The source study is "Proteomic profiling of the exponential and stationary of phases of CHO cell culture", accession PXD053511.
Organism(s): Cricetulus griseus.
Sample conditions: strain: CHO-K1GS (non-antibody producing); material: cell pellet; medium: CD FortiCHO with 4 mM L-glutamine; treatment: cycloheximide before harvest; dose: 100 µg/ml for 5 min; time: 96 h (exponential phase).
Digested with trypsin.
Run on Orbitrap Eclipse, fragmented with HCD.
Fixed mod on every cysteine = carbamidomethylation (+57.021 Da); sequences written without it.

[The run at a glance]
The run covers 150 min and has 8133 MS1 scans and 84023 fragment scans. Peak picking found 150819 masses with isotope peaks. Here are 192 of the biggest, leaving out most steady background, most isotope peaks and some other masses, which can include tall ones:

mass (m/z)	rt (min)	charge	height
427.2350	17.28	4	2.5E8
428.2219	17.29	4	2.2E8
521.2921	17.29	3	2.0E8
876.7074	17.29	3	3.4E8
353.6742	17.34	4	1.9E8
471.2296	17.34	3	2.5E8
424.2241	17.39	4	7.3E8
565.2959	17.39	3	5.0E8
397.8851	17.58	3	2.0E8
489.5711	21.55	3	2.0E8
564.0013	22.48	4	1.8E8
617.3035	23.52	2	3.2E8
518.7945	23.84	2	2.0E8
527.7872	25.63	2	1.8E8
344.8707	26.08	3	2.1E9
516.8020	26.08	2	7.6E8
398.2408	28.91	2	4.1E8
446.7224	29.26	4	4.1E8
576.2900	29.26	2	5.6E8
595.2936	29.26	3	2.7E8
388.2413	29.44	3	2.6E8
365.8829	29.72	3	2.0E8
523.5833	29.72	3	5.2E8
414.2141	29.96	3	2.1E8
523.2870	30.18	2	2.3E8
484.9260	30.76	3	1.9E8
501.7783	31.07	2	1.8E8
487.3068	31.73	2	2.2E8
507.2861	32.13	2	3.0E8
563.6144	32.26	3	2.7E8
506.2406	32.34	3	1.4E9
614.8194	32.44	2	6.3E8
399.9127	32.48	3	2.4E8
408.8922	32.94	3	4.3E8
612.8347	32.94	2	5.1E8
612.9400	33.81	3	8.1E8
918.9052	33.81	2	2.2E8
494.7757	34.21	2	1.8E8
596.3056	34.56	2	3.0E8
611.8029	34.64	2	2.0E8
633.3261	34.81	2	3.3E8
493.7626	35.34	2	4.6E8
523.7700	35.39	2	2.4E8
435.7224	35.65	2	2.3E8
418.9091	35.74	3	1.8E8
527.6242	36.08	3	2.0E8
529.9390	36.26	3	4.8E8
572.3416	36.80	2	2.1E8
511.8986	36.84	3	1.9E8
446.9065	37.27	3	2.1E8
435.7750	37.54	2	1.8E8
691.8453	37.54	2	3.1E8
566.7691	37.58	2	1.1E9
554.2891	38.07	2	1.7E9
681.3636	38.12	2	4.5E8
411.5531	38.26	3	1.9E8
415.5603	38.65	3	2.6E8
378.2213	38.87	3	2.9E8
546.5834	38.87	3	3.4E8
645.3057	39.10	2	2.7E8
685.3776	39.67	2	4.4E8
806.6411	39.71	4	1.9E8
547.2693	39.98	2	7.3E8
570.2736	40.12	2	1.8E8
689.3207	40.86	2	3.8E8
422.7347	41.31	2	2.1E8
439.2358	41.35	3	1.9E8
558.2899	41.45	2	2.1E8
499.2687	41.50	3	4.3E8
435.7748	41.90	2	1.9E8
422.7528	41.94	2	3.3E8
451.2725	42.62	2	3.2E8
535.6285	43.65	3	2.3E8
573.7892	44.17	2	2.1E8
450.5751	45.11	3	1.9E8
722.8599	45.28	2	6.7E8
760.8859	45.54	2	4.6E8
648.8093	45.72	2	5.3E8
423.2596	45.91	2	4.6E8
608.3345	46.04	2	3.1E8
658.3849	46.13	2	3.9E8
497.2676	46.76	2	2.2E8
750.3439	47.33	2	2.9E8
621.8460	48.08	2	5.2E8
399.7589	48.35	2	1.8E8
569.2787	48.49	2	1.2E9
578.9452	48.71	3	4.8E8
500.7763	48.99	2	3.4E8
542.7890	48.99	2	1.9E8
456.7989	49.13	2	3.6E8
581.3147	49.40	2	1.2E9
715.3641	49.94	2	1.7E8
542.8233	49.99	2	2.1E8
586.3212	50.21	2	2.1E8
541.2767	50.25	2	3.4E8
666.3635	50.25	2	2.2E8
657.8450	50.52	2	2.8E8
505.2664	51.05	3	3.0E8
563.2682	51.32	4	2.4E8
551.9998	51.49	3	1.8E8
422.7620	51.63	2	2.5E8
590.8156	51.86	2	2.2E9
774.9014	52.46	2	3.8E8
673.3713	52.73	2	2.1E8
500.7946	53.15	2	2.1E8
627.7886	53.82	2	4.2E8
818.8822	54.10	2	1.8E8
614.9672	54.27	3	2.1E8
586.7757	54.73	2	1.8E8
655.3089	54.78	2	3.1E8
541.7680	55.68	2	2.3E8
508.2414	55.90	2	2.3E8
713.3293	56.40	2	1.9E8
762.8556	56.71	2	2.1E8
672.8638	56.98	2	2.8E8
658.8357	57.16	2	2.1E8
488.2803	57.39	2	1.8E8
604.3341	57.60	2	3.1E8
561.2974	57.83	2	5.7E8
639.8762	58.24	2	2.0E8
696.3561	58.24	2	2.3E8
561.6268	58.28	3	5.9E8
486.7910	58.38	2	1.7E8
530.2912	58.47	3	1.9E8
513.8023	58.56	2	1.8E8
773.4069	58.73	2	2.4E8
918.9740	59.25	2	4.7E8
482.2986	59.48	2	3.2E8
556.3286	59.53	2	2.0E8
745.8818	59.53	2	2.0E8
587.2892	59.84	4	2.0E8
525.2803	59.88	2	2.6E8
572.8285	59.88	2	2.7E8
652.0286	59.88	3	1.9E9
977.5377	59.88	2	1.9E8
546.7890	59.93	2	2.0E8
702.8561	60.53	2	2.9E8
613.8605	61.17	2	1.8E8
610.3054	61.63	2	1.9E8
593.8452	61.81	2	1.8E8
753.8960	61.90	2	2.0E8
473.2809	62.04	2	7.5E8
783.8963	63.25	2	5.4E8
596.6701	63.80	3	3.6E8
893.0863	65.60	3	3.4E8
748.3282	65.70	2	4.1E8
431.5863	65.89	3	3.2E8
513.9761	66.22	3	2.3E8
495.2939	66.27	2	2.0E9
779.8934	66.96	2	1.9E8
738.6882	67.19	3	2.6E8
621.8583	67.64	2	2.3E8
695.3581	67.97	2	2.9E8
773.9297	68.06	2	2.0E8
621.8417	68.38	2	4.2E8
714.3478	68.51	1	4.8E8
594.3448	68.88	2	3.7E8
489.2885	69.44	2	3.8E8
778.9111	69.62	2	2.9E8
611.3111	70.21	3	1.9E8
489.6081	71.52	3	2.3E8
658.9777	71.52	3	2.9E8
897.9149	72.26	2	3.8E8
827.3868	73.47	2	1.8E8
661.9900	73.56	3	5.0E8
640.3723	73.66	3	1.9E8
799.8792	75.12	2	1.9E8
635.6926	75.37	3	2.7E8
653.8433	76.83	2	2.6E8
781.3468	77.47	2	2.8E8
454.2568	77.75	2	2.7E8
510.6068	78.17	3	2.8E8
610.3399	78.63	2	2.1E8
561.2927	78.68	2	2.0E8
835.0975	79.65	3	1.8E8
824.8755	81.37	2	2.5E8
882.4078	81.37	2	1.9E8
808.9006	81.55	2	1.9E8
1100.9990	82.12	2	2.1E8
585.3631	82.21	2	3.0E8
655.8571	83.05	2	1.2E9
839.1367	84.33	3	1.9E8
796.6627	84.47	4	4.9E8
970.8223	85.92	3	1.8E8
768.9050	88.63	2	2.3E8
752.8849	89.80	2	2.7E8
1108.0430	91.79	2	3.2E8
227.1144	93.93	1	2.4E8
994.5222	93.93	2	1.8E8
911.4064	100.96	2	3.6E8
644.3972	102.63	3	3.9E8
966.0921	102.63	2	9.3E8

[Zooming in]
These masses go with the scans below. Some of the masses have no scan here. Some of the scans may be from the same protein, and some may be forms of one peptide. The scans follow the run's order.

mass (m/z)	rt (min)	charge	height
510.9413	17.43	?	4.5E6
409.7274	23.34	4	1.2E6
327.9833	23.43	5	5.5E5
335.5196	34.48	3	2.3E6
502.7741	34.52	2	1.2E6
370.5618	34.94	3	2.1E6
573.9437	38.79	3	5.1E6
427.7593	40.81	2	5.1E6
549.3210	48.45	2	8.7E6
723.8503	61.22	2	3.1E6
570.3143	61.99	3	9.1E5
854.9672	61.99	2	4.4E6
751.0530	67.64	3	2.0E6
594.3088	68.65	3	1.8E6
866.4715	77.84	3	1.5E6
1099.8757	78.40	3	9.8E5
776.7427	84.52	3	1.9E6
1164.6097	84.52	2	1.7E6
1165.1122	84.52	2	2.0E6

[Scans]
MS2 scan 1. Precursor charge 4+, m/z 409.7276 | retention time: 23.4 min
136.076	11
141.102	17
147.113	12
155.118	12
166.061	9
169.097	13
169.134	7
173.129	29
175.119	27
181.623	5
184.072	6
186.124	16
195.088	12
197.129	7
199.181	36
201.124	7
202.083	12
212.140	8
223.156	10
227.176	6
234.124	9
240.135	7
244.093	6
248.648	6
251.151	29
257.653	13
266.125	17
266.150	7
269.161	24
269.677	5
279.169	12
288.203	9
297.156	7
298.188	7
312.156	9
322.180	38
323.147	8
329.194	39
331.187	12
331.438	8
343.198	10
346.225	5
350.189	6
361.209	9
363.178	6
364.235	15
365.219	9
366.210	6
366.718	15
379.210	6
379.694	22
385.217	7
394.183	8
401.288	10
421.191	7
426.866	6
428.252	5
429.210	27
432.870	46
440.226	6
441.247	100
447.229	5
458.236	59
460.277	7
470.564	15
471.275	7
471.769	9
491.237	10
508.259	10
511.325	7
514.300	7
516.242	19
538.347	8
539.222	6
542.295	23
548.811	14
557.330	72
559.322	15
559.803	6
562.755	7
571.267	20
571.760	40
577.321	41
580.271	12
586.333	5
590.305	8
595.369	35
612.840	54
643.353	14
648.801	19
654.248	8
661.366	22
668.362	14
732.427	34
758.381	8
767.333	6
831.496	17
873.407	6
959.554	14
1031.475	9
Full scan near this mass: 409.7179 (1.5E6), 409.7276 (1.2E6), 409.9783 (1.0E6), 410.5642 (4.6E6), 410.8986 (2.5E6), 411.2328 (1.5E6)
Identified fragments: 175.119 y1 +R | 288.203 y2 +L | 401.288 y3 +I | 538.347 y4 +H | 269.677 y4²⁺ | 595.369 y5 +G | 298.188 y5²⁺ | 732.427 y6 +H | 366.718 y6²⁺ | 831.496 y7 +V | 959.554 y8 +Q | 548.811 y9²⁺ +H | 366.210 y9³⁺ | 577.321 y10²⁺ +G | 385.217 y10³⁺ | 612.840 y11²⁺ +A | 661.366 y12²⁺ +P | 441.247 y12³⁺ | 202.083 b3 +GGS | 471.769 y8-NH3²⁺ | 184.072 b3-H2O | 297.156 b4-H2O | 266.125 internal AGH | 323.147 internal GHQ | 363.178 internal PAGH | 364.235 internal HIL | 394.183 internal AGHQ | 491.237 internal PAGHQ | 590.305 internal PAGHQV
Proposed peptide: GGSLPAGHQVHGHILR (99%)
Probably mixed in: LLLHQGTDDGKEGPR (4+, m/z 409.72): 227.176 b2 | 329.194 y3 | 458.236 y4 | 586.333 y5 | 643.353 y6 | 758.381 y7 | 873.407 y8 | 1031.475 y10

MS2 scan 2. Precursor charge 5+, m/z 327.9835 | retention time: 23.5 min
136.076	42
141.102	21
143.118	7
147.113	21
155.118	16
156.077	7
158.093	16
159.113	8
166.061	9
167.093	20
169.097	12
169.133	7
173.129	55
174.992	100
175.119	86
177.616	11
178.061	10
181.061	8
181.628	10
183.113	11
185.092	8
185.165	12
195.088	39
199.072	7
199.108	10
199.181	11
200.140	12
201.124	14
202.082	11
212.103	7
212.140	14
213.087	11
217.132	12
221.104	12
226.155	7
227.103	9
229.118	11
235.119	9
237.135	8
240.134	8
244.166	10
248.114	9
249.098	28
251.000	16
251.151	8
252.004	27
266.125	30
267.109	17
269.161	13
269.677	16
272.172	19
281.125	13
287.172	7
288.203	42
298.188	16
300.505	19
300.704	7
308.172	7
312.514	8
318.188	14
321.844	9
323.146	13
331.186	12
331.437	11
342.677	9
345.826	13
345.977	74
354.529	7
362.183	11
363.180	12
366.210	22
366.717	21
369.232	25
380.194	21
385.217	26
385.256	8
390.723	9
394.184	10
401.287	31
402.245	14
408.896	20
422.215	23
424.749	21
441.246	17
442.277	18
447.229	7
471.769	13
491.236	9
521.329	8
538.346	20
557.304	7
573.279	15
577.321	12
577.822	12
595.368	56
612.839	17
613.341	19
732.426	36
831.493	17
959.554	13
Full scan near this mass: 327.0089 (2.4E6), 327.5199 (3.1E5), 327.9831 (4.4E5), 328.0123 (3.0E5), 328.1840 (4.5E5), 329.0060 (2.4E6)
The same neutral mass as scan 1, in a different charge state and at about the same time. The peaks in common include scan 1's y6²⁺, y7, y8, y9³⁺, y10²⁺, y10³⁺, y11²⁺ and y12³⁺.
Identified fragments: 175.119 y1 +R | 288.203 y2 +L | 401.287 y3 +I | 538.346 y4 +H | 269.677 y4²⁺ | 595.368 y5 +G | 298.188 y5²⁺ | 732.426 y6 +H | 366.717 y6²⁺ | 831.493 y7 +V | 959.554 y8 +Q | 366.210 y9³⁺ +H | 577.321 y10²⁺ +G | 385.217 y10³⁺ | 612.839 y11²⁺ +A | 408.896 y11³⁺ | 441.246 y12³⁺ +P | 202.082 b3 +GGS | 158.093 y1-NH3 | 471.769 y8-NH3²⁺ | 266.125 internal AGH | 308.172 internal GHI | 323.146 internal GHQ | 363.180 internal PAGH | 394.184 internal AGHQ | 422.215 internal GHQV | 491.236 internal PAGHQ | 577.822 y10²⁺ isotope | 613.341 y11²⁺ isotope
Proposed peptide: GGSLPAGHQVHGHILR (99%)

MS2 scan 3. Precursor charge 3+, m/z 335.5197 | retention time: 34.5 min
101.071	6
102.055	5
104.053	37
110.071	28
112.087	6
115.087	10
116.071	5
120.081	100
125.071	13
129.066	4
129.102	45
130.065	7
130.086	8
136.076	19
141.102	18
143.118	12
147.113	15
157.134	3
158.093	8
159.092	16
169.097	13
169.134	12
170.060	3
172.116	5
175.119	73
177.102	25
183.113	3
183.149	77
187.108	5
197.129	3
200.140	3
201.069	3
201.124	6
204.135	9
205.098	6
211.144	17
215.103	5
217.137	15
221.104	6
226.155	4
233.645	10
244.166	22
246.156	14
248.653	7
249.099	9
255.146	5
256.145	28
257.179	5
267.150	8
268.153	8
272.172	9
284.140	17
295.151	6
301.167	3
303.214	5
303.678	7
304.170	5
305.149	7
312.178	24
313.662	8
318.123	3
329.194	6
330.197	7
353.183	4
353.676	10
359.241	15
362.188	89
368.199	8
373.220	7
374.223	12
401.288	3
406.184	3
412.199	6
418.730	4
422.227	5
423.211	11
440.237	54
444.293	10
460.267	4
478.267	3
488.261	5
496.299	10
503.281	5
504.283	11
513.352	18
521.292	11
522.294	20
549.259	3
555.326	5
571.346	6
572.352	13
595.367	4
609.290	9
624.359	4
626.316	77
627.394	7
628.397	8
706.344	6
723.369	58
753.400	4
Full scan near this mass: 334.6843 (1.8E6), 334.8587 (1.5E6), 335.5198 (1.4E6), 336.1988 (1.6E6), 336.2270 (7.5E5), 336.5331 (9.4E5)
Identified fragments: 175.119 y1 +R | 312.178 y2 +H | 440.237 y3 +Q | 626.316 y4 +W | 313.662 y4²⁺ | 723.369 y5 +P | 362.188 y5²⁺ | 418.730 y6²⁺ +L | 169.097 b2 +AP | 158.093 y1-NH3 | 295.151 y2-NH3 | 422.227 y3-H2O | 423.211 y3-NH3 | 609.290 y4-NH3 | 305.149 y4-NH3²⁺ | 706.344 y5-NH3 | 353.676 y5-NH3²⁺ | 141.102 a2 | 412.199 internal PWQ | 549.259 internal PWQH | 101.071 immonium Q | 110.071 immonium H | 112.087 immonium R-NH3 | 159.092 immonium W
Proposed peptide: APLPWQHR (99%)

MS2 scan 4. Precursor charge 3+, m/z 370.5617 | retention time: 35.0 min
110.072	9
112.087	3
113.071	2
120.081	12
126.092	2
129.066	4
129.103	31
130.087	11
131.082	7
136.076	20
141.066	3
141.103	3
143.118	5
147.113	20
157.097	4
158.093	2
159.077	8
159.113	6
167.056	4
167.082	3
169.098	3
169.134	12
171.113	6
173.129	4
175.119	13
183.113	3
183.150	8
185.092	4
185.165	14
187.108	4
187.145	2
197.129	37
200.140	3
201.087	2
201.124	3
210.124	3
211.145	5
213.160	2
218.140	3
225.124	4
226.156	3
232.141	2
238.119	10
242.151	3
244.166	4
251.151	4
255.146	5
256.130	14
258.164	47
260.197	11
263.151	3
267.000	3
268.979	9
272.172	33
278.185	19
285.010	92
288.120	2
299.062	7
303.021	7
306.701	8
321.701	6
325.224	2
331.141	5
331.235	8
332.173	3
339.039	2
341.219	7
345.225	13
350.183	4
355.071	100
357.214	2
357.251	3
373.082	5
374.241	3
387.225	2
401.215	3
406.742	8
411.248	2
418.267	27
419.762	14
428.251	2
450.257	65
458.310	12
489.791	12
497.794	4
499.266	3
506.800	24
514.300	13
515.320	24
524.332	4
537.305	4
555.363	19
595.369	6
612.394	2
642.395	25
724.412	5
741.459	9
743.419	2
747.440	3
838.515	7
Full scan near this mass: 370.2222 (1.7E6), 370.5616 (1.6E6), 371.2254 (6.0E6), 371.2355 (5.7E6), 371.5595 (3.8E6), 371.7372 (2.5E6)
Identified fragments: 175.119 y1 +R | 272.172 y2 +P | 401.215 y3 +E | 514.300 y4 +L | 642.395 y5 +K | 321.701 y5²⁺ | 741.459 y6 +V | 171.113 b2 +LG | 158.093 y1-NH3 | 255.146 y2-NH3 | 489.791 y9-H2O²⁺ | 143.118 a2 | 244.166 a3 | 112.087 immonium R-NH3
Proposed peptide: LGTPVKLEPR (99%)

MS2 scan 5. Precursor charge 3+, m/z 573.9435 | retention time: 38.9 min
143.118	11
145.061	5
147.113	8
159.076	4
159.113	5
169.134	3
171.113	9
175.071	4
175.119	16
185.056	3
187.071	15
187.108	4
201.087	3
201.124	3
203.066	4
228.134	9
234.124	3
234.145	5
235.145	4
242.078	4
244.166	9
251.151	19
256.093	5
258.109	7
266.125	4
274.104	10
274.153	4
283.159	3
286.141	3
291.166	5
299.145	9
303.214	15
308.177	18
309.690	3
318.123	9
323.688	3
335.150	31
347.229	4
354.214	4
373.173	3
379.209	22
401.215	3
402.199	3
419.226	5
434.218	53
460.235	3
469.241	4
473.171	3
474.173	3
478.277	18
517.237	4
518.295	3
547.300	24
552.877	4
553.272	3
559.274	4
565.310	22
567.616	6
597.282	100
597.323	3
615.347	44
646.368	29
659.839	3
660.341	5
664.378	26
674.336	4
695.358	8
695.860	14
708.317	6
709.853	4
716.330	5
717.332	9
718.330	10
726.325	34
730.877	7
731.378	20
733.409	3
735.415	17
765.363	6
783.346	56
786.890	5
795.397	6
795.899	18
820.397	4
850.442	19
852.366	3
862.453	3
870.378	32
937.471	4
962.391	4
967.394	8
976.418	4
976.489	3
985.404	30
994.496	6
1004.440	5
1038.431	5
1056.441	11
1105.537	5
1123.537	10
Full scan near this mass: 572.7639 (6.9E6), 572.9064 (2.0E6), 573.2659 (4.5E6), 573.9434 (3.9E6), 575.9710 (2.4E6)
Identified fragments: 175.119 y1 +R | 335.150 y2 +C | 434.218 y3 +V | 597.282 y4 +Y | 299.145 y4²⁺ | 726.325 y5 +E | 783.346 y6 +G | 870.378 y7 +S | 985.404 y8 +D | 1056.441 y9 +A | 251.151 b2 +LH | 379.209 b3 +Q | 478.277 b4 +V | 565.310 b5 +S | 283.159 b5²⁺ | 664.378 b6 +V | 735.415 b7 +A | 850.442 b8 +D | 937.471 b9 +S | 469.241 b9²⁺ | 994.496 b10 +G | 1123.537 b11 +E | 318.123 y2-NH3 | 708.317 y5-H2O | 852.366 y7-H2O | 967.394 y8-H2O | 1038.431 y9-H2O | 547.300 b5-H2O | 274.153 b5-H2O²⁺ | 646.368 b6-H2O | 323.688 b6-H2O²⁺ | 460.235 b9-H2O²⁺ | 976.489 b10-H2O | 1105.537 b11-H2O | 553.272 b11-H2O²⁺ | 143.118 internal VA-CO | 145.061 internal SG | 159.076 internal AD-CO | 159.113 internal VS-CO | 171.113 internal VA | 175.071 internal DS-CO | 185.056 internal DS-H2O | 187.071 internal AD | 187.108 internal VS | 203.066 internal DS | 228.134 internal QV | 256.093 internal ADS-H2O | 266.125 internal HQ | 274.104 internal ADS | 286.141 internal VAD | 373.173 internal SVAD
Proposed peptide: LHQVSVADSGEYVCR (99%)

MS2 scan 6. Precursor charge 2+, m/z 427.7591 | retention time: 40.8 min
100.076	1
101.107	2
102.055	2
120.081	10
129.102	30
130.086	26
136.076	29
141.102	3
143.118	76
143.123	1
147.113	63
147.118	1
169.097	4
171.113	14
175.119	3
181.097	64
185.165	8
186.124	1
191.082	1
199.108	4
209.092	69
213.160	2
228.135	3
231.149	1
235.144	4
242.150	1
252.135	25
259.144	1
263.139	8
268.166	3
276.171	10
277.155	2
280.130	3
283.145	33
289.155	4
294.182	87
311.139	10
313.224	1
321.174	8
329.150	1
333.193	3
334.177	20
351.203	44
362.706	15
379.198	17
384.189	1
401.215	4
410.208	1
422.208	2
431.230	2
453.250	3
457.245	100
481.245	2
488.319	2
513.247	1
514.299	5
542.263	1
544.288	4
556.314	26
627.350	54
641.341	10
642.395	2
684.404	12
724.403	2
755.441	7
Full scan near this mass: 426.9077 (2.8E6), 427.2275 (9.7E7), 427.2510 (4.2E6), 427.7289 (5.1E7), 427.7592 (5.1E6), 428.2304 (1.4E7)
Identified fragments: 175.119 y1 +R | 401.215 y3 +PE | 514.299 y4 +L | 684.404 y6 +GI | 755.441 y7 +A | 171.113 b2 +VA | 228.135 b3 +G | 384.189 y3-NH3 | 143.118 a2 | 102.055 immonium E
Proposed peptide: VAGILPER (90%)

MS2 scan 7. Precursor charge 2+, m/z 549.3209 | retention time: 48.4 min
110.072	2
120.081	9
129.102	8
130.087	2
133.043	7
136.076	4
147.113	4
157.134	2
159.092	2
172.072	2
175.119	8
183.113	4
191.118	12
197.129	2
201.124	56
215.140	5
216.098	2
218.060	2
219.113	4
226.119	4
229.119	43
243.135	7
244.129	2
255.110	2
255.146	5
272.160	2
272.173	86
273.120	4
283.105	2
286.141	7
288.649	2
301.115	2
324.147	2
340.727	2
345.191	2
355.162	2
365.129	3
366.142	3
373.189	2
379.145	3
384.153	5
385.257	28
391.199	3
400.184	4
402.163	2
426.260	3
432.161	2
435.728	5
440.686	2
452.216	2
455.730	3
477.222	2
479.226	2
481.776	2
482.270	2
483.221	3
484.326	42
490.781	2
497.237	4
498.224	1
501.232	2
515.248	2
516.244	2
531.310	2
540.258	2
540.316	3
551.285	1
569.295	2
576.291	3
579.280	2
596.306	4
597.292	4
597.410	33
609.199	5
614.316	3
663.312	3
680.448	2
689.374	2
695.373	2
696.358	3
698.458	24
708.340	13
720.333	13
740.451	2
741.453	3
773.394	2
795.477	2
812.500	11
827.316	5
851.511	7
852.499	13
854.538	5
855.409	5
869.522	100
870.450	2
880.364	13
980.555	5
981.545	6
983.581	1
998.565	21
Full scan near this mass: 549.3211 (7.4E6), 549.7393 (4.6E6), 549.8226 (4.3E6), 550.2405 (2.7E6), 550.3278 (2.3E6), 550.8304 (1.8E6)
Identified fragments: 175.119 y1 +R | 272.173 y2 +P | 385.257 y3 +I | 484.326 y4 +V | 597.410 y5 +L | 698.458 y6 +T | 812.500 y7 +N | 869.522 y8 +G | 998.565 y9 +E | 229.119 b2 +VE | 286.141 b3 +G | 400.184 b4 +N | 501.232 b5 +T | 614.316 b6 +L | 255.146 y2-NH3 | 680.448 y6-H2O | 340.727 y6-H2O²⁺ | 795.477 y7-NH3 | 851.511 y8-H2O | 852.499 y8-NH3 | 426.260 y8-H2O²⁺ | 980.555 y9-H2O | 981.545 y9-NH3 | 490.781 y9-H2O²⁺ | 483.221 b5-H2O | 596.306 b6-H2O | 597.292 b6-NH3 | 695.373 b7-H2O | 696.358 b7-NH3 | 201.124 a2 | 540.316 precursor-H2O²⁺ | 172.072 internal GN | 197.129 internal TL-H2O | 215.140 internal TL | 216.098 internal NT | 255.110 internal GNT-H2O | 273.120 internal GNT | 283.105 internal EGN-H2O | 301.115 internal EGN | 402.163 internal EGNT
Proposed peptide: VEGNTLVIPR (99%)
Probably mixed in: AFCGFEDPR (2+, m/z 549.74): 219.113 b2 | 379.145 b3 | 516.244 y4 | 663.312 y5 | 720.333 y6 | 880.364 y7

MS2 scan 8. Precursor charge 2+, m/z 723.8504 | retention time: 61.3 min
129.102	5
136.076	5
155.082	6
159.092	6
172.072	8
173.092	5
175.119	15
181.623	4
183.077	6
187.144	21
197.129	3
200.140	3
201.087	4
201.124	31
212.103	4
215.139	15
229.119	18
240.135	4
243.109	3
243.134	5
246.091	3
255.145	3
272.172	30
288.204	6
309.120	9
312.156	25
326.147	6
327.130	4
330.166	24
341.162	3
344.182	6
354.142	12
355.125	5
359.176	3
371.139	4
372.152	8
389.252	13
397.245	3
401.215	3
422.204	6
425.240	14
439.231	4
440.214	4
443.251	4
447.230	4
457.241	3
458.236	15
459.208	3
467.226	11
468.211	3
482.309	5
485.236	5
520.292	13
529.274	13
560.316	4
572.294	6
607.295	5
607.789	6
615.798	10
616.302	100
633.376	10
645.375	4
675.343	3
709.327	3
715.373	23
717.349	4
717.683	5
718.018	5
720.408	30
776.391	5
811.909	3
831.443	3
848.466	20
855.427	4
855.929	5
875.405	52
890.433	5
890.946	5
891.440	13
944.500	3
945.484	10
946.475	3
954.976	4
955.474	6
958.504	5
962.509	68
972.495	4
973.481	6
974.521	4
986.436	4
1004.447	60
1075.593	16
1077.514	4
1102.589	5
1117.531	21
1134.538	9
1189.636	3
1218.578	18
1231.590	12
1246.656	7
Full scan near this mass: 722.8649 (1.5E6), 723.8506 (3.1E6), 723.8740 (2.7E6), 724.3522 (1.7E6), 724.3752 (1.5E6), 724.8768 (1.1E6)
Identified fragments: 175.119 y1 +R | 272.172 y2 +P | 401.215 y3 +E | 458.236 y4 +G | 529.274 y5 +A | 616.302 y6 +S | 715.373 y7 +V | 875.405 y8 +C | 1004.447 y9 +E | 1117.531 y10 +L | 1218.578 y11 +T | 229.119 b2 +DI | 330.166 b3 +T | 443.251 b4 +L | 572.294 b5 +E | 255.145 y2-NH3 | 986.436 y9-H2O | 312.156 b3-H2O | 425.240 b4-H2O | 201.124 a2 | 187.144 internal IT-CO | 197.129 internal IT-H2O | 215.139 internal IT | 243.134 internal LE | 344.182 internal TLE
Proposed peptide: DITLECVSAGEPR (99%)
Probably mixed in: EAGNINQSLMTLR (2+, m/z 723.87): 201.087 b2 | 288.204 y2 | 372.152 b4 | 389.252 y3 | 485.236 b5 | 520.292 y4 | 633.376 y5 | 720.408 y6 | 848.466 y7 | 962.509 y8 | 1075.593 y9 | 1189.636 y10 | 1246.656 y11

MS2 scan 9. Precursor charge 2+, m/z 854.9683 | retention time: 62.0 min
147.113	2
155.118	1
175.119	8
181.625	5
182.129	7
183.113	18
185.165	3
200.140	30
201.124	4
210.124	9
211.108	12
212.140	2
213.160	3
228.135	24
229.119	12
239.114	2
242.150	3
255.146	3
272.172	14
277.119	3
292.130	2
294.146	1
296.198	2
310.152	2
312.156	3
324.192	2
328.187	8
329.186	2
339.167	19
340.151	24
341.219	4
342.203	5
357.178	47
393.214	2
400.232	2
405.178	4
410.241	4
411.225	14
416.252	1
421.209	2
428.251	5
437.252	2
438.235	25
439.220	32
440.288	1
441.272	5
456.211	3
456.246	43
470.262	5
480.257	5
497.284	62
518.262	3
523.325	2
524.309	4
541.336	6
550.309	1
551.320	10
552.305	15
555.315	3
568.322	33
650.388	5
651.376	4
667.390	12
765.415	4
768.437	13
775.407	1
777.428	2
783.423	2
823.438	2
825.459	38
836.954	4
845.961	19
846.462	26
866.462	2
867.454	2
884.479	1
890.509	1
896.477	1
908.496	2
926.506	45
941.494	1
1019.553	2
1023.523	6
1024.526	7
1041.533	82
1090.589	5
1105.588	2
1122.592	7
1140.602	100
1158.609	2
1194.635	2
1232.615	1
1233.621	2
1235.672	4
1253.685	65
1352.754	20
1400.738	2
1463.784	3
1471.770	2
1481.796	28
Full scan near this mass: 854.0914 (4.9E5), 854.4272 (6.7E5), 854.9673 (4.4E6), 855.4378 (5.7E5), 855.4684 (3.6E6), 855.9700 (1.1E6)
Identified fragments: 175.119 y1 +R | 272.172 y2 +P | 400.232 y4 +GA | 497.284 y5 +P | 568.322 y6 +A | 667.390 y7 +V | 768.437 y8 +T | 825.459 y9 +G | 926.506 y10 +T | 1041.533 y11 +D | 1140.602 y12 +V | 1253.685 y13 +I | 1352.754 y14 +V | 1481.796 y15 +E | 228.135 b2 +QV | 357.178 b3 +E | 456.246 b4 +V | 783.423 b7 +IVD | 884.479 b8 +T | 941.494 b9 +G | 255.146 y2-NH3 | 480.257 y5-NH3 | 908.496 y10-H2O | 1023.523 y11-H2O | 1122.592 y12-H2O | 1235.672 y13-H2O | 1463.784 y15-H2O | 210.124 b2-H2O | 211.108 b2-NH3 | 339.167 b3-H2O | 340.151 b3-NH3 | 438.235 b4-H2O | 439.220 b4-NH3 | 551.320 b5-H2O | 552.305 b5-NH3 | 650.388 b6-H2O | 651.376 b6-NH3 | 765.415 b7-H2O | 866.462 b8-H2O | 867.454 b8-NH3 | 1024.526 b10-H2O | 1194.635 b12-H2O | 200.140 a2 | 329.186 a3 | 428.251 a4 | 845.961 precursor-H2O²⁺ | 183.113 internal TV-H2O | 185.165 internal VI-CO | 201.124 internal TV | 213.160 internal VI | 229.119 internal VE | 324.192 internal EVI-H2O | 328.187 internal VEV | 342.203 internal EVI | 441.272 internal VEVI | 846.462 precursor-H2O²⁺ isotope
Proposed peptide: QVEVIVDTGTVAPGAPR (99%)

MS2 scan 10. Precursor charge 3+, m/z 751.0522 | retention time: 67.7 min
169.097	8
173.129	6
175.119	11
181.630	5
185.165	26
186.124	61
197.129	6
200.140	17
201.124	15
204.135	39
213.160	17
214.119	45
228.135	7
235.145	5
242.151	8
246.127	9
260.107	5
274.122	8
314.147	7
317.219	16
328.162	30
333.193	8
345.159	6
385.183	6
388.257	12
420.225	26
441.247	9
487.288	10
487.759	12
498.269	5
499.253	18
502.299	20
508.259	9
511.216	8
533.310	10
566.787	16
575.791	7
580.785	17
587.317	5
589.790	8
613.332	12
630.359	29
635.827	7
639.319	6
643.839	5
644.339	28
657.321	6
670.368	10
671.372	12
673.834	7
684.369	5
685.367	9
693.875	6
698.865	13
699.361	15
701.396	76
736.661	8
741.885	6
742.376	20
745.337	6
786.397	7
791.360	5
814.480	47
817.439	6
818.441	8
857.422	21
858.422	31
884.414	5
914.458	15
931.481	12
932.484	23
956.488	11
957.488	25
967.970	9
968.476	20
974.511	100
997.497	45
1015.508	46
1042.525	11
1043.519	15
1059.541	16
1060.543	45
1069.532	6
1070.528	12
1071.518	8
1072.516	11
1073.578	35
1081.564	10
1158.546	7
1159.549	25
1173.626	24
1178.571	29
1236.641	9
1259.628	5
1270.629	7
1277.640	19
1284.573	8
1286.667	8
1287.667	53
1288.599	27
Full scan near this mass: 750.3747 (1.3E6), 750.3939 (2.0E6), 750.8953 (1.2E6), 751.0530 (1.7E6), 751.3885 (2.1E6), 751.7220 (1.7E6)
Identified fragments: 204.135 y2 +GK | 317.219 y3 +L | 388.257 y4 +A | 502.299 y5 +N | 630.359 y6 +Q | 701.396 y7 +A | 814.480 y8 +L | 974.511 y9 +C | 487.759 y9²⁺ | 1073.578 y10 +V | 1236.641 y11 +Y | 1069.532 y21²⁺ | 201.124 b2 +IS | 487.288 b5 +SAK | 671.372 b7 +PS | 786.397 b8 +D | 914.458 b10 +AG | 1015.508 b11 +T | 508.259 b11²⁺ | 1178.571 b12 +Y | 589.790 b12²⁺ | 1277.640 b13 +V | 639.319 b13²⁺ | 967.970 b19²⁺ | 186.124 y2-H2O | 613.332 y6-NH3 | 684.369 y7-NH3 | 957.488 y9-NH3 | 235.145 b5-H2O²⁺ | 997.497 b11-H2O | 499.253 b11-H2O²⁺ | 580.785 b12-H2O²⁺ | 1259.628 b13-H2O | 173.129 a2 | 200.140 internal AK | 242.151 internal ALG | 246.127 internal CL-CO | 260.107 internal VC | 274.122 internal CL | 314.147 internal AQN | 345.159 internal CLA | 385.183 internal AQNA | 968.476 b19²⁺ isotope
Proposed peptide: ISSAKPSDAGTYVCLAQNALGK (99%)
Probably mixed in: NVNIQNFHISWK (2+, m/z 750.39): 214.119 b2 | 328.162 b3 | 333.193 y2 | 420.225 y3 | 441.247 b4 | 533.310 y4 | 670.368 y5 | 817.439 y6 | 931.481 y7 | 1059.541 y8 | 1286.667 y10

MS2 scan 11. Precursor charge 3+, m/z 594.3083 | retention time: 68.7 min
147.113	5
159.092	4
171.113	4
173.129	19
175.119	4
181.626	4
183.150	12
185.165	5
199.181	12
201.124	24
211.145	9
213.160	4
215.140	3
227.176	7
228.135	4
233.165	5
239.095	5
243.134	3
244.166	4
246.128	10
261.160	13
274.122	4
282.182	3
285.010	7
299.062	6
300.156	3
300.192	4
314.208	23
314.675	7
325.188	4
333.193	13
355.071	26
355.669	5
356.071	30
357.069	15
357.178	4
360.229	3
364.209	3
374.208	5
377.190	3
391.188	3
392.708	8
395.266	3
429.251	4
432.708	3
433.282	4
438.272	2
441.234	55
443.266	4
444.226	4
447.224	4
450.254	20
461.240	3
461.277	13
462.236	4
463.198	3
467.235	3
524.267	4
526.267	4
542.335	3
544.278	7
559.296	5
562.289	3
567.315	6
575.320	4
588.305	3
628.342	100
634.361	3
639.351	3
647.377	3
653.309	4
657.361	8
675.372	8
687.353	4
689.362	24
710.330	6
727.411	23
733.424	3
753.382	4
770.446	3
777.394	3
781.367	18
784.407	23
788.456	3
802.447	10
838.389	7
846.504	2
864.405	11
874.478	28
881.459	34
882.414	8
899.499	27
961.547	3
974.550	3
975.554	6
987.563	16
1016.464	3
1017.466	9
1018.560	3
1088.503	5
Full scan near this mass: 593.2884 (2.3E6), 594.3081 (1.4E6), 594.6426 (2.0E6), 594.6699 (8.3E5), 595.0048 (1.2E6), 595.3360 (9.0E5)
Identified fragments: 147.113 y1 +K | 333.193 y2 +W | 462.236 y3 +E | 575.320 y4 +L | 689.362 y5 +N | 802.447 y6 +I | 899.499 y7 +P | 450.254 y7²⁺ | 274.122 b2 +CL | 524.267 b4 +IH | 653.309 b5 +E | 710.330 b6 +G | 355.669 b6²⁺ | 781.367 b7 +A | 391.188 b7²⁺ | 882.414 b8 +T | 444.226 y3-H2O | 864.405 b8-H2O | 432.708 b8-H2O²⁺ | 246.128 a2 | 588.305 precursor-H2O³⁺ | 325.188 internal PIN | 357.178 internal NLE | 438.272 internal PINL | 567.315 internal PINLE | 159.092 immonium W
Proposed peptide: CLIHEGATPINLEWK (99%)
Probably mixed in: SILFVPTSAPR (2+, m/z 594.34): 175.119 y1 | 201.124 b2 | 314.208 b3 | 461.277 b4 | 628.342 y6 | 727.411 y7 | 874.478 y8 | 987.563 y9

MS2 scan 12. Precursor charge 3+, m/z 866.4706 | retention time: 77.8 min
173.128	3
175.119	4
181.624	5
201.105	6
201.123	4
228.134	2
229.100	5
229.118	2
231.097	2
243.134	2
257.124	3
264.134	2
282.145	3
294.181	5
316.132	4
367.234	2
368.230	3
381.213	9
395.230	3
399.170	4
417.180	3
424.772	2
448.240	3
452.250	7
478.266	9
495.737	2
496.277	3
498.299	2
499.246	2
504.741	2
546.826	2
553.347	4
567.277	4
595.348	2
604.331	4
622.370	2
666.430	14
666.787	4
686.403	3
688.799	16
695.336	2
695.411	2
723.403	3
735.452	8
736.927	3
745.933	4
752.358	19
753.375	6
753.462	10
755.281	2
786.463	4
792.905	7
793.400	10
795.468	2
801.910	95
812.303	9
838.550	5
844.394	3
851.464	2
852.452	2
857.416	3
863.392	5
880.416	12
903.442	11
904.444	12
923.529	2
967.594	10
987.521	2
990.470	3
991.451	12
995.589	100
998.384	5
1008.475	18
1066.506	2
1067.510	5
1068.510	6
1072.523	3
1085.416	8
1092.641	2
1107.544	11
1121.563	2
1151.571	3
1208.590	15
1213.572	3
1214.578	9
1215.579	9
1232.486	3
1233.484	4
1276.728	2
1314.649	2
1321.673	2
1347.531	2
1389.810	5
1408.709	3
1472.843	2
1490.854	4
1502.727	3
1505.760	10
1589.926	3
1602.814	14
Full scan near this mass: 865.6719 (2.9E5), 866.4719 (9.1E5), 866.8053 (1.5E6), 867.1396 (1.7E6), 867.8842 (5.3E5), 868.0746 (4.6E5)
Identified fragments: 294.181 y2 +FK | 381.213 y3 +S | 452.250 y4 +A | 567.277 y5 +D | 695.336 y6 +Q | 752.358 y7 +G | 880.416 y8 +Q | 1008.475 y9 +Q | 504.741 y9²⁺ | 1107.544 y10 +V | 1208.590 y11 +T | 1321.673 y12 +L | 1408.709 y13 +S | 1505.760 y14 +P | 1602.814 y15 +P | 801.910 y15²⁺ | 553.347 b5 | 666.430 b6 +I | 753.462 b7 +S | 995.589 b9 +IE | 498.299 b9²⁺ | 1092.641 b10 +P | 546.826 b10²⁺ | 595.348 b11²⁺ +P | 1276.728 b12 +S | 1389.810 b13 +L | 695.411 b13²⁺ | 1490.854 b14 +T | 745.933 b14²⁺ | 1589.926 b15 +V | 795.468 b15²⁺ | 923.529 b17²⁺ +QQ | 863.392 y8-NH3 | 990.470 y9-H2O | 991.451 y9-NH3 | 495.737 y9-H2O²⁺ | 792.905 y15-H2O²⁺ | 793.400 y15-NH3²⁺ | 735.452 b7-H2O | 368.230 b7-H2O²⁺ | 424.772 b8-H2O²⁺ | 686.403 b13-H2O²⁺ | 1472.843 b14-H2O | 736.927 b14-H2O²⁺ | 786.463 b15-H2O²⁺ | 967.594 a9 | 173.128 internal IS-CO | 201.123 internal IS | 228.134 internal VQ | 243.134 internal IE | 257.124 internal QQ | 264.134 internal PPS-H2O | 282.145 internal PPS | 395.230 internal PPSL | 496.277 internal PPSLT
Proposed peptide: LRSPVISIEPPSLTVQQGQDASFK (99%)

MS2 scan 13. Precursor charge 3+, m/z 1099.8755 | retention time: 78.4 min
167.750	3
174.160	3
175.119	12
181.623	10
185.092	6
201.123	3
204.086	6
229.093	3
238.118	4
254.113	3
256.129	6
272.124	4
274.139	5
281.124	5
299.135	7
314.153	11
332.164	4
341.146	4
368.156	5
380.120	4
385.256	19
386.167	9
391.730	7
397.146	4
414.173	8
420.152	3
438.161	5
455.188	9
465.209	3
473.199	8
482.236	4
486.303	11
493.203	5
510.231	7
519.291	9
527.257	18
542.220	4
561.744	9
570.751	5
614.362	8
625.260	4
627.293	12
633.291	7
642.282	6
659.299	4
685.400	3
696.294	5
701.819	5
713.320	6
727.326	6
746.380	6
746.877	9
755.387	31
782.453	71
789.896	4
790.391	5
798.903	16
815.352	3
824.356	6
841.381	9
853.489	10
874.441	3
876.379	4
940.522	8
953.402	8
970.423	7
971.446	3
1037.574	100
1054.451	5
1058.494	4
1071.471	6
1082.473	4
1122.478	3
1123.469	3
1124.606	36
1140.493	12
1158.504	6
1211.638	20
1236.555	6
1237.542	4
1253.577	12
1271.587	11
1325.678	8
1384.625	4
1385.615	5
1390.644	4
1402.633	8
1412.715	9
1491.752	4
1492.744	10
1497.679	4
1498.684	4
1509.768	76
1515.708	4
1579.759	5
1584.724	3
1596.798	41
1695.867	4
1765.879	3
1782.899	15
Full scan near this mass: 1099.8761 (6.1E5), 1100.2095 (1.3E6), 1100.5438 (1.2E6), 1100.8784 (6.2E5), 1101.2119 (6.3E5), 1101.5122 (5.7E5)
Identified fragments: 175.119 y1 +R | 385.256 y3 +PI | 486.303 y4 +T | 614.362 y6 +GA | 685.400 y7 +A | 782.453 y8 +P | 391.730 y8²⁺ | 853.489 y9 +A | 940.522 y10 +S | 1037.574 y11 +P | 519.291 y11²⁺ | 1124.606 y12 +S | 1211.638 y13 +S | 1325.678 y14 +N | 1412.715 y15 +S | 1509.768 y16 +P | 755.387 y16²⁺ | 1596.798 y17 +S | 798.903 y17²⁺ | 1695.867 y18 +V | 1782.899 y19 +S | 414.173 b4 | 527.257 b5 +I | 642.282 b6 +D | 713.320 b7 +A | 841.381 b8 +Q | 970.423 b9 +E | 1071.471 b10 +T | 1158.504 b11 +S | 1271.587 b12 +I | 1402.633 b13 +M | 1515.708 b14 +I | 1491.752 y16-H2O | 1492.744 y16-NH3 | 746.380 y16-H2O²⁺ | 746.877 y16-NH3²⁺ | 1579.759 y17-NH3 | 789.896 y17-H2O²⁺ | 790.391 y17-NH3²⁺ | 1765.879 y19-NH3 | 397.146 b4-NH3 | 510.231 b5-NH3 | 625.260 b6-NH3 | 696.294 b7-NH3 | 824.356 b8-NH3 | 953.402 b9-NH3 | 1054.451 b10-NH3 | 1140.493 b11-H2O | 1253.577 b12-H2O | 1384.625 b13-H2O | 1498.684 b14-NH3 | 1584.724 b15-H2O | 185.092 internal SP | 201.123 internal SI | 229.093 internal NN | 238.118 internal PSA-H2O | 254.113 internal SPS-H2O | 256.129 internal PSA | 272.124 internal SPS | 274.139 internal SVS | 281.124 internal PSN-H2O | 299.135 internal PSN | 314.153 internal SIM-H2O | 332.164 internal SIM | 386.167 internal SPSN | 473.199 internal PSNSS
Proposed peptide: ANNNIDAQETSIMISVSPSNSSPSAPAGATPIR (99%)

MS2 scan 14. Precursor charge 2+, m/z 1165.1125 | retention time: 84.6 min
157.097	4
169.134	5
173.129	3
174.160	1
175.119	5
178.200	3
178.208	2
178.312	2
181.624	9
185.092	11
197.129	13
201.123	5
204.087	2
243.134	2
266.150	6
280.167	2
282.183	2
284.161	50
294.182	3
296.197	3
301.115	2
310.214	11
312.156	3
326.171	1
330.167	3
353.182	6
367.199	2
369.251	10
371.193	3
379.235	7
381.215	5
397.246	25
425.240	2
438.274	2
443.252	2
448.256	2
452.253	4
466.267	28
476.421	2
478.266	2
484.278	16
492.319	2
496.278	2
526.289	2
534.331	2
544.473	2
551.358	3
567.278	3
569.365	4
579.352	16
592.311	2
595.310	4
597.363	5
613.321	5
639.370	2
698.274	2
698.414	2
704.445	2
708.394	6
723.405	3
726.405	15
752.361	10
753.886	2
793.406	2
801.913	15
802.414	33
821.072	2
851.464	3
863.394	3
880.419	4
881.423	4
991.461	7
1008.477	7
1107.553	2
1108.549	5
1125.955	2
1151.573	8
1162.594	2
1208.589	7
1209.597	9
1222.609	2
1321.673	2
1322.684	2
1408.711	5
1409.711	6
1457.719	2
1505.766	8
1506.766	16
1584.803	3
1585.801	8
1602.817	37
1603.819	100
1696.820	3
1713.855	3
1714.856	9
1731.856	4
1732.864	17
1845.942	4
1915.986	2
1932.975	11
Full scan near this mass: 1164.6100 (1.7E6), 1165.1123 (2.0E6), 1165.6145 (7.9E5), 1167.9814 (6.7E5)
Identified fragments: 294.182 y2 +FK | 381.215 y3 +S | 452.253 y4 +A | 567.278 y5 +D | 752.361 y7 +GQ | 880.419 y8 +Q | 1008.477 y9 +Q | 1107.553 y10 +V | 1208.589 y11 +T | 1321.673 y12 +L | 1408.711 y13 +S | 1505.766 y14 +P | 1602.817 y15 +P | 801.913 y15²⁺ | 1731.856 y16 +E | 185.092 b2 +SP | 284.161 b3 +V | 397.246 b4 +I | 484.278 b5 +S | 597.363 b6 +I | 726.405 b7 +E | 863.394 y8-NH3 | 1584.803 y15-H2O | 1585.801 y15-NH3 | 793.406 y15-NH3²⁺ | 1713.855 y16-H2O | 266.150 b3-H2O | 379.235 b4-H2O | 466.267 b5-H2O | 579.352 b6-H2O | 708.394 b7-H2O | 157.097 a2 | 369.251 a4 | 569.365 a6 | 698.414 a7 | 169.134 internal PV-CO | 173.129 internal IS-CO | 197.129 internal PV | 201.123 internal IS | 243.134 internal IE | 301.115 internal GQD | 310.214 internal PVI | 312.156 internal SIE-H2O | 330.167 internal SIE | 443.252 internal ISIE | 496.278 internal PPSLT | 639.370 internal PVISIE | 802.414 y15²⁺ isotope | 881.423 y8 isotope | 1108.549 y10 isotope | 1209.597 y11 isotope | 1322.684 y12 isotope | 1409.711 y13 isotope | 1506.766 y14 isotope | 1603.819 y15 isotope | 1714.856 y16-H2O isotope | 1732.864 y16 isotope
Proposed peptide: SPVISIEPPSLTVQQGQDASFK isolated at M+1 (99%)

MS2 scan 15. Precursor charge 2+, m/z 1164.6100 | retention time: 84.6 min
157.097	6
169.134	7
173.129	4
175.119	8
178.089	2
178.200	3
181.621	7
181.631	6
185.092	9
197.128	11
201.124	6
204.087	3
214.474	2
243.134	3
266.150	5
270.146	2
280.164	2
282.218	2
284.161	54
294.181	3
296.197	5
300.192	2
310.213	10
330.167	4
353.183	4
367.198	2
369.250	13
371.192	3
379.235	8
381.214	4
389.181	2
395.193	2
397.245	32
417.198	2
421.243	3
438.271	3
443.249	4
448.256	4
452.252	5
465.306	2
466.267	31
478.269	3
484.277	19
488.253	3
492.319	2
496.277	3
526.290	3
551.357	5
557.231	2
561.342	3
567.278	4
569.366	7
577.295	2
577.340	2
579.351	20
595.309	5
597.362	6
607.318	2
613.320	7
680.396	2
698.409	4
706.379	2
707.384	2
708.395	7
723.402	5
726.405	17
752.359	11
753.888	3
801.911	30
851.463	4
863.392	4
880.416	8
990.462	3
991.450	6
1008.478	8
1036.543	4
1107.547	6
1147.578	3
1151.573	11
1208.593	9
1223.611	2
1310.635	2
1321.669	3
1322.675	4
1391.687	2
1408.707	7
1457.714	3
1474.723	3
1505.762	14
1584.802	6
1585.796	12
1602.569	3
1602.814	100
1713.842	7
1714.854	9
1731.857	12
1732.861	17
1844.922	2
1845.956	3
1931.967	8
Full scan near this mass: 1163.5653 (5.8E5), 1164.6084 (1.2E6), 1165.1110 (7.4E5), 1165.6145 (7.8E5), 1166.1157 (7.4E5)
Compared with scan 12, the neutral mass is about 269.18 Da lighter. Recurring here: that scan's y9, y10, y11, y12, y13, y14, y15 and y15²⁺. Shifted by that mass: scan 12's b5 to 284.161 (b3 here), b6 to 397.245 (b4 here), b7 to 484.277 (b5 here), b9 to 726.405 (b7 here).
Identified fragments: 294.181 y2 +FK | 381.214 y3 +S | 452.252 y4 +A | 567.278 y5 +D | 752.359 y7 +GQ | 880.416 y8 +Q | 1008.478 y9 +Q | 1107.547 y10 +V | 1208.593 y11 +T | 1321.669 y12 +L | 1408.707 y13 +S | 1505.762 y14 +P | 1602.814 y15 +P | 801.911 y15²⁺ | 1731.857 y16 +E | 1931.967 y18 +SI | 185.092 b2 +SP | 284.161 b3 +V | 397.245 b4 +I | 484.277 b5 +S | 597.362 b6 +I | 726.405 b7 +E | 863.392 y8-NH3 | 990.462 y9-H2O | 991.450 y9-NH3 | 1391.687 y13-NH3 | 1584.802 y15-H2O | 1585.796 y15-NH3 | 1713.842 y16-H2O | 266.150 b3-H2O | 379.235 b4-H2O | 466.267 b5-H2O | 579.351 b6-H2O | 708.395 b7-H2O | 157.097 a2 | 369.250 a4 | 569.366 a6 | 698.409 a7 | 169.134 internal PV-CO | 173.129 internal IS-CO | 197.128 internal PV | 201.124 internal IS | 243.134 internal IE | 300.192 internal VIS | 310.213 internal PVI | 330.167 internal SIE | 443.249 internal ISIE | 496.277 internal PPSLT | 1322.675 y12 isotope | 1714.854 y16-H2O isotope | 1732.861 y16 isotope
Proposed peptide: SPVISIEPPSLTVQQGQDASFK (99%)

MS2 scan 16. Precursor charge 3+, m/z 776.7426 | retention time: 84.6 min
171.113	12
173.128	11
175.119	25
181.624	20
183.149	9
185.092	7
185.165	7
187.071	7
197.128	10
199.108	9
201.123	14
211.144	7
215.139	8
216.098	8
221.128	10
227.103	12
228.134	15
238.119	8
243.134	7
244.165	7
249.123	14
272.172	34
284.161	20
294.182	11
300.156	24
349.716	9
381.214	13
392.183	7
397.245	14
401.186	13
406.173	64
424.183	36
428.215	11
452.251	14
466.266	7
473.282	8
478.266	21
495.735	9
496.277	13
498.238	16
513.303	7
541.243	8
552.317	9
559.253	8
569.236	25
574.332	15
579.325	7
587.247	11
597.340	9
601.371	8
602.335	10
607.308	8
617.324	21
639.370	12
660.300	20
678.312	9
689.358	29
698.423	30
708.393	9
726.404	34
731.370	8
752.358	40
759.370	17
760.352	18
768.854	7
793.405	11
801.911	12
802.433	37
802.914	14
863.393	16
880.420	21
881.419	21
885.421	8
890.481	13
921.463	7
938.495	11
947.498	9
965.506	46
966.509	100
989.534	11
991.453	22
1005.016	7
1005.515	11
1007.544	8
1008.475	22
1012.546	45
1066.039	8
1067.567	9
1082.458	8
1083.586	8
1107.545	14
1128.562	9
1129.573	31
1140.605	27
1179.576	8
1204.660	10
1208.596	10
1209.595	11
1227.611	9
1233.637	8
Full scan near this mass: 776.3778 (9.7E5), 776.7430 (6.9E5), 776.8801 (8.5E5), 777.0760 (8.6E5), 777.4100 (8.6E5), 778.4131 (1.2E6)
Same neutral mass as scan 15, in a different charge state and at about the same time. Recurring here: scan 15's y3, y4, y7, y8, y9, y10, y11 and y15²⁺.
Identified fragments: 294.182 y2 +FK | 381.214 y3 +S | 452.251 y4 +A | 752.358 y7 +GQD | 880.420 y8 +Q | 1008.475 y9 +Q | 1107.545 y10 +V | 1208.596 y11 +T | 801.911 y15²⁺ | 185.092 b2 +SP | 284.161 b3 +V | 397.245 b4 +I | 726.404 b7 +SIE | 1007.544 b10 +PPS | 678.312 y6-NH3 | 863.393 y8-NH3 | 991.453 y9-NH3 | 495.735 y9-H2O²⁺ | 466.266 b5-H2O | 708.393 b7-H2O | 989.534 b10-H2O | 496.277 internal PPSLT | 639.370 internal PVISIE | 881.419 y8 isotope | 1209.595 y11 isotope
Proposed peptide: SPVISIEPPSLTVQQGQDASFK (99%)

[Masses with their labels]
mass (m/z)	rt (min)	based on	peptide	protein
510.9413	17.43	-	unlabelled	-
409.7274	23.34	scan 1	GGSLPAGHQVHGHILR	Hspg2
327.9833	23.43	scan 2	GGSLPAGHQVHGHILR	Hspg2
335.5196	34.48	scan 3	APLPWQHR	Hspg2
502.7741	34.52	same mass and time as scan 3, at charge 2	APLPWQHR	Hspg2
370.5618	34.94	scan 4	LGTPVKLEPR	Hspg2
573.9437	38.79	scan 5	LHQVSVADSGEYVCR	Hspg2
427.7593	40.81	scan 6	VAGILPER	Hspg2
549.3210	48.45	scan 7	VEGNTLVIPR	Hspg2
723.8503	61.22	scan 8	DITLECVSAGEPR	Hspg2
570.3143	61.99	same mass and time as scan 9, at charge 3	QVEVIVDTGTVAPGAPR	Hspg2
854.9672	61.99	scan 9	QVEVIVDTGTVAPGAPR	Hspg2
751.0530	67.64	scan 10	ISSAKPSDAGTYVCLAQNALGK	Hspg2
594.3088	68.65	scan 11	CLIHEGATPINLEWK	Hspg2
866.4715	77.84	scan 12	LRSPVISIEPPSLTVQQGQDASFK	Hspg2
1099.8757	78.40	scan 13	ANNNIDAQETSIMISVSPSNSSPSAPAGATPIR	Hspg2
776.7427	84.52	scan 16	SPVISIEPPSLTVQQGQDASFK	Hspg2
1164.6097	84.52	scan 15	SPVISIEPPSLTVQQGQDASFK	Hspg2
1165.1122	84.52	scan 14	SPVISIEPPSLTVQQGQDASFK isolated at M+1	Hspg2

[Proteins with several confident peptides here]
- Scans 1, 2, 3, 4, 5, 6, 7, 8, 9, 10, 11, 12, 13, 14, 15 and 16: 13 peptides of Basement membrane-specific heparan sulfate proteoglycan core protein (Hspg2, A0A8C2N3A8). These scans cover residues 2683-2730, 2863-2878, 3018-3056, 3128-3140, 3148-3157, 3170-3191, 3195-3211, 3248-3265 and 3333-3340 of its 4388 residues.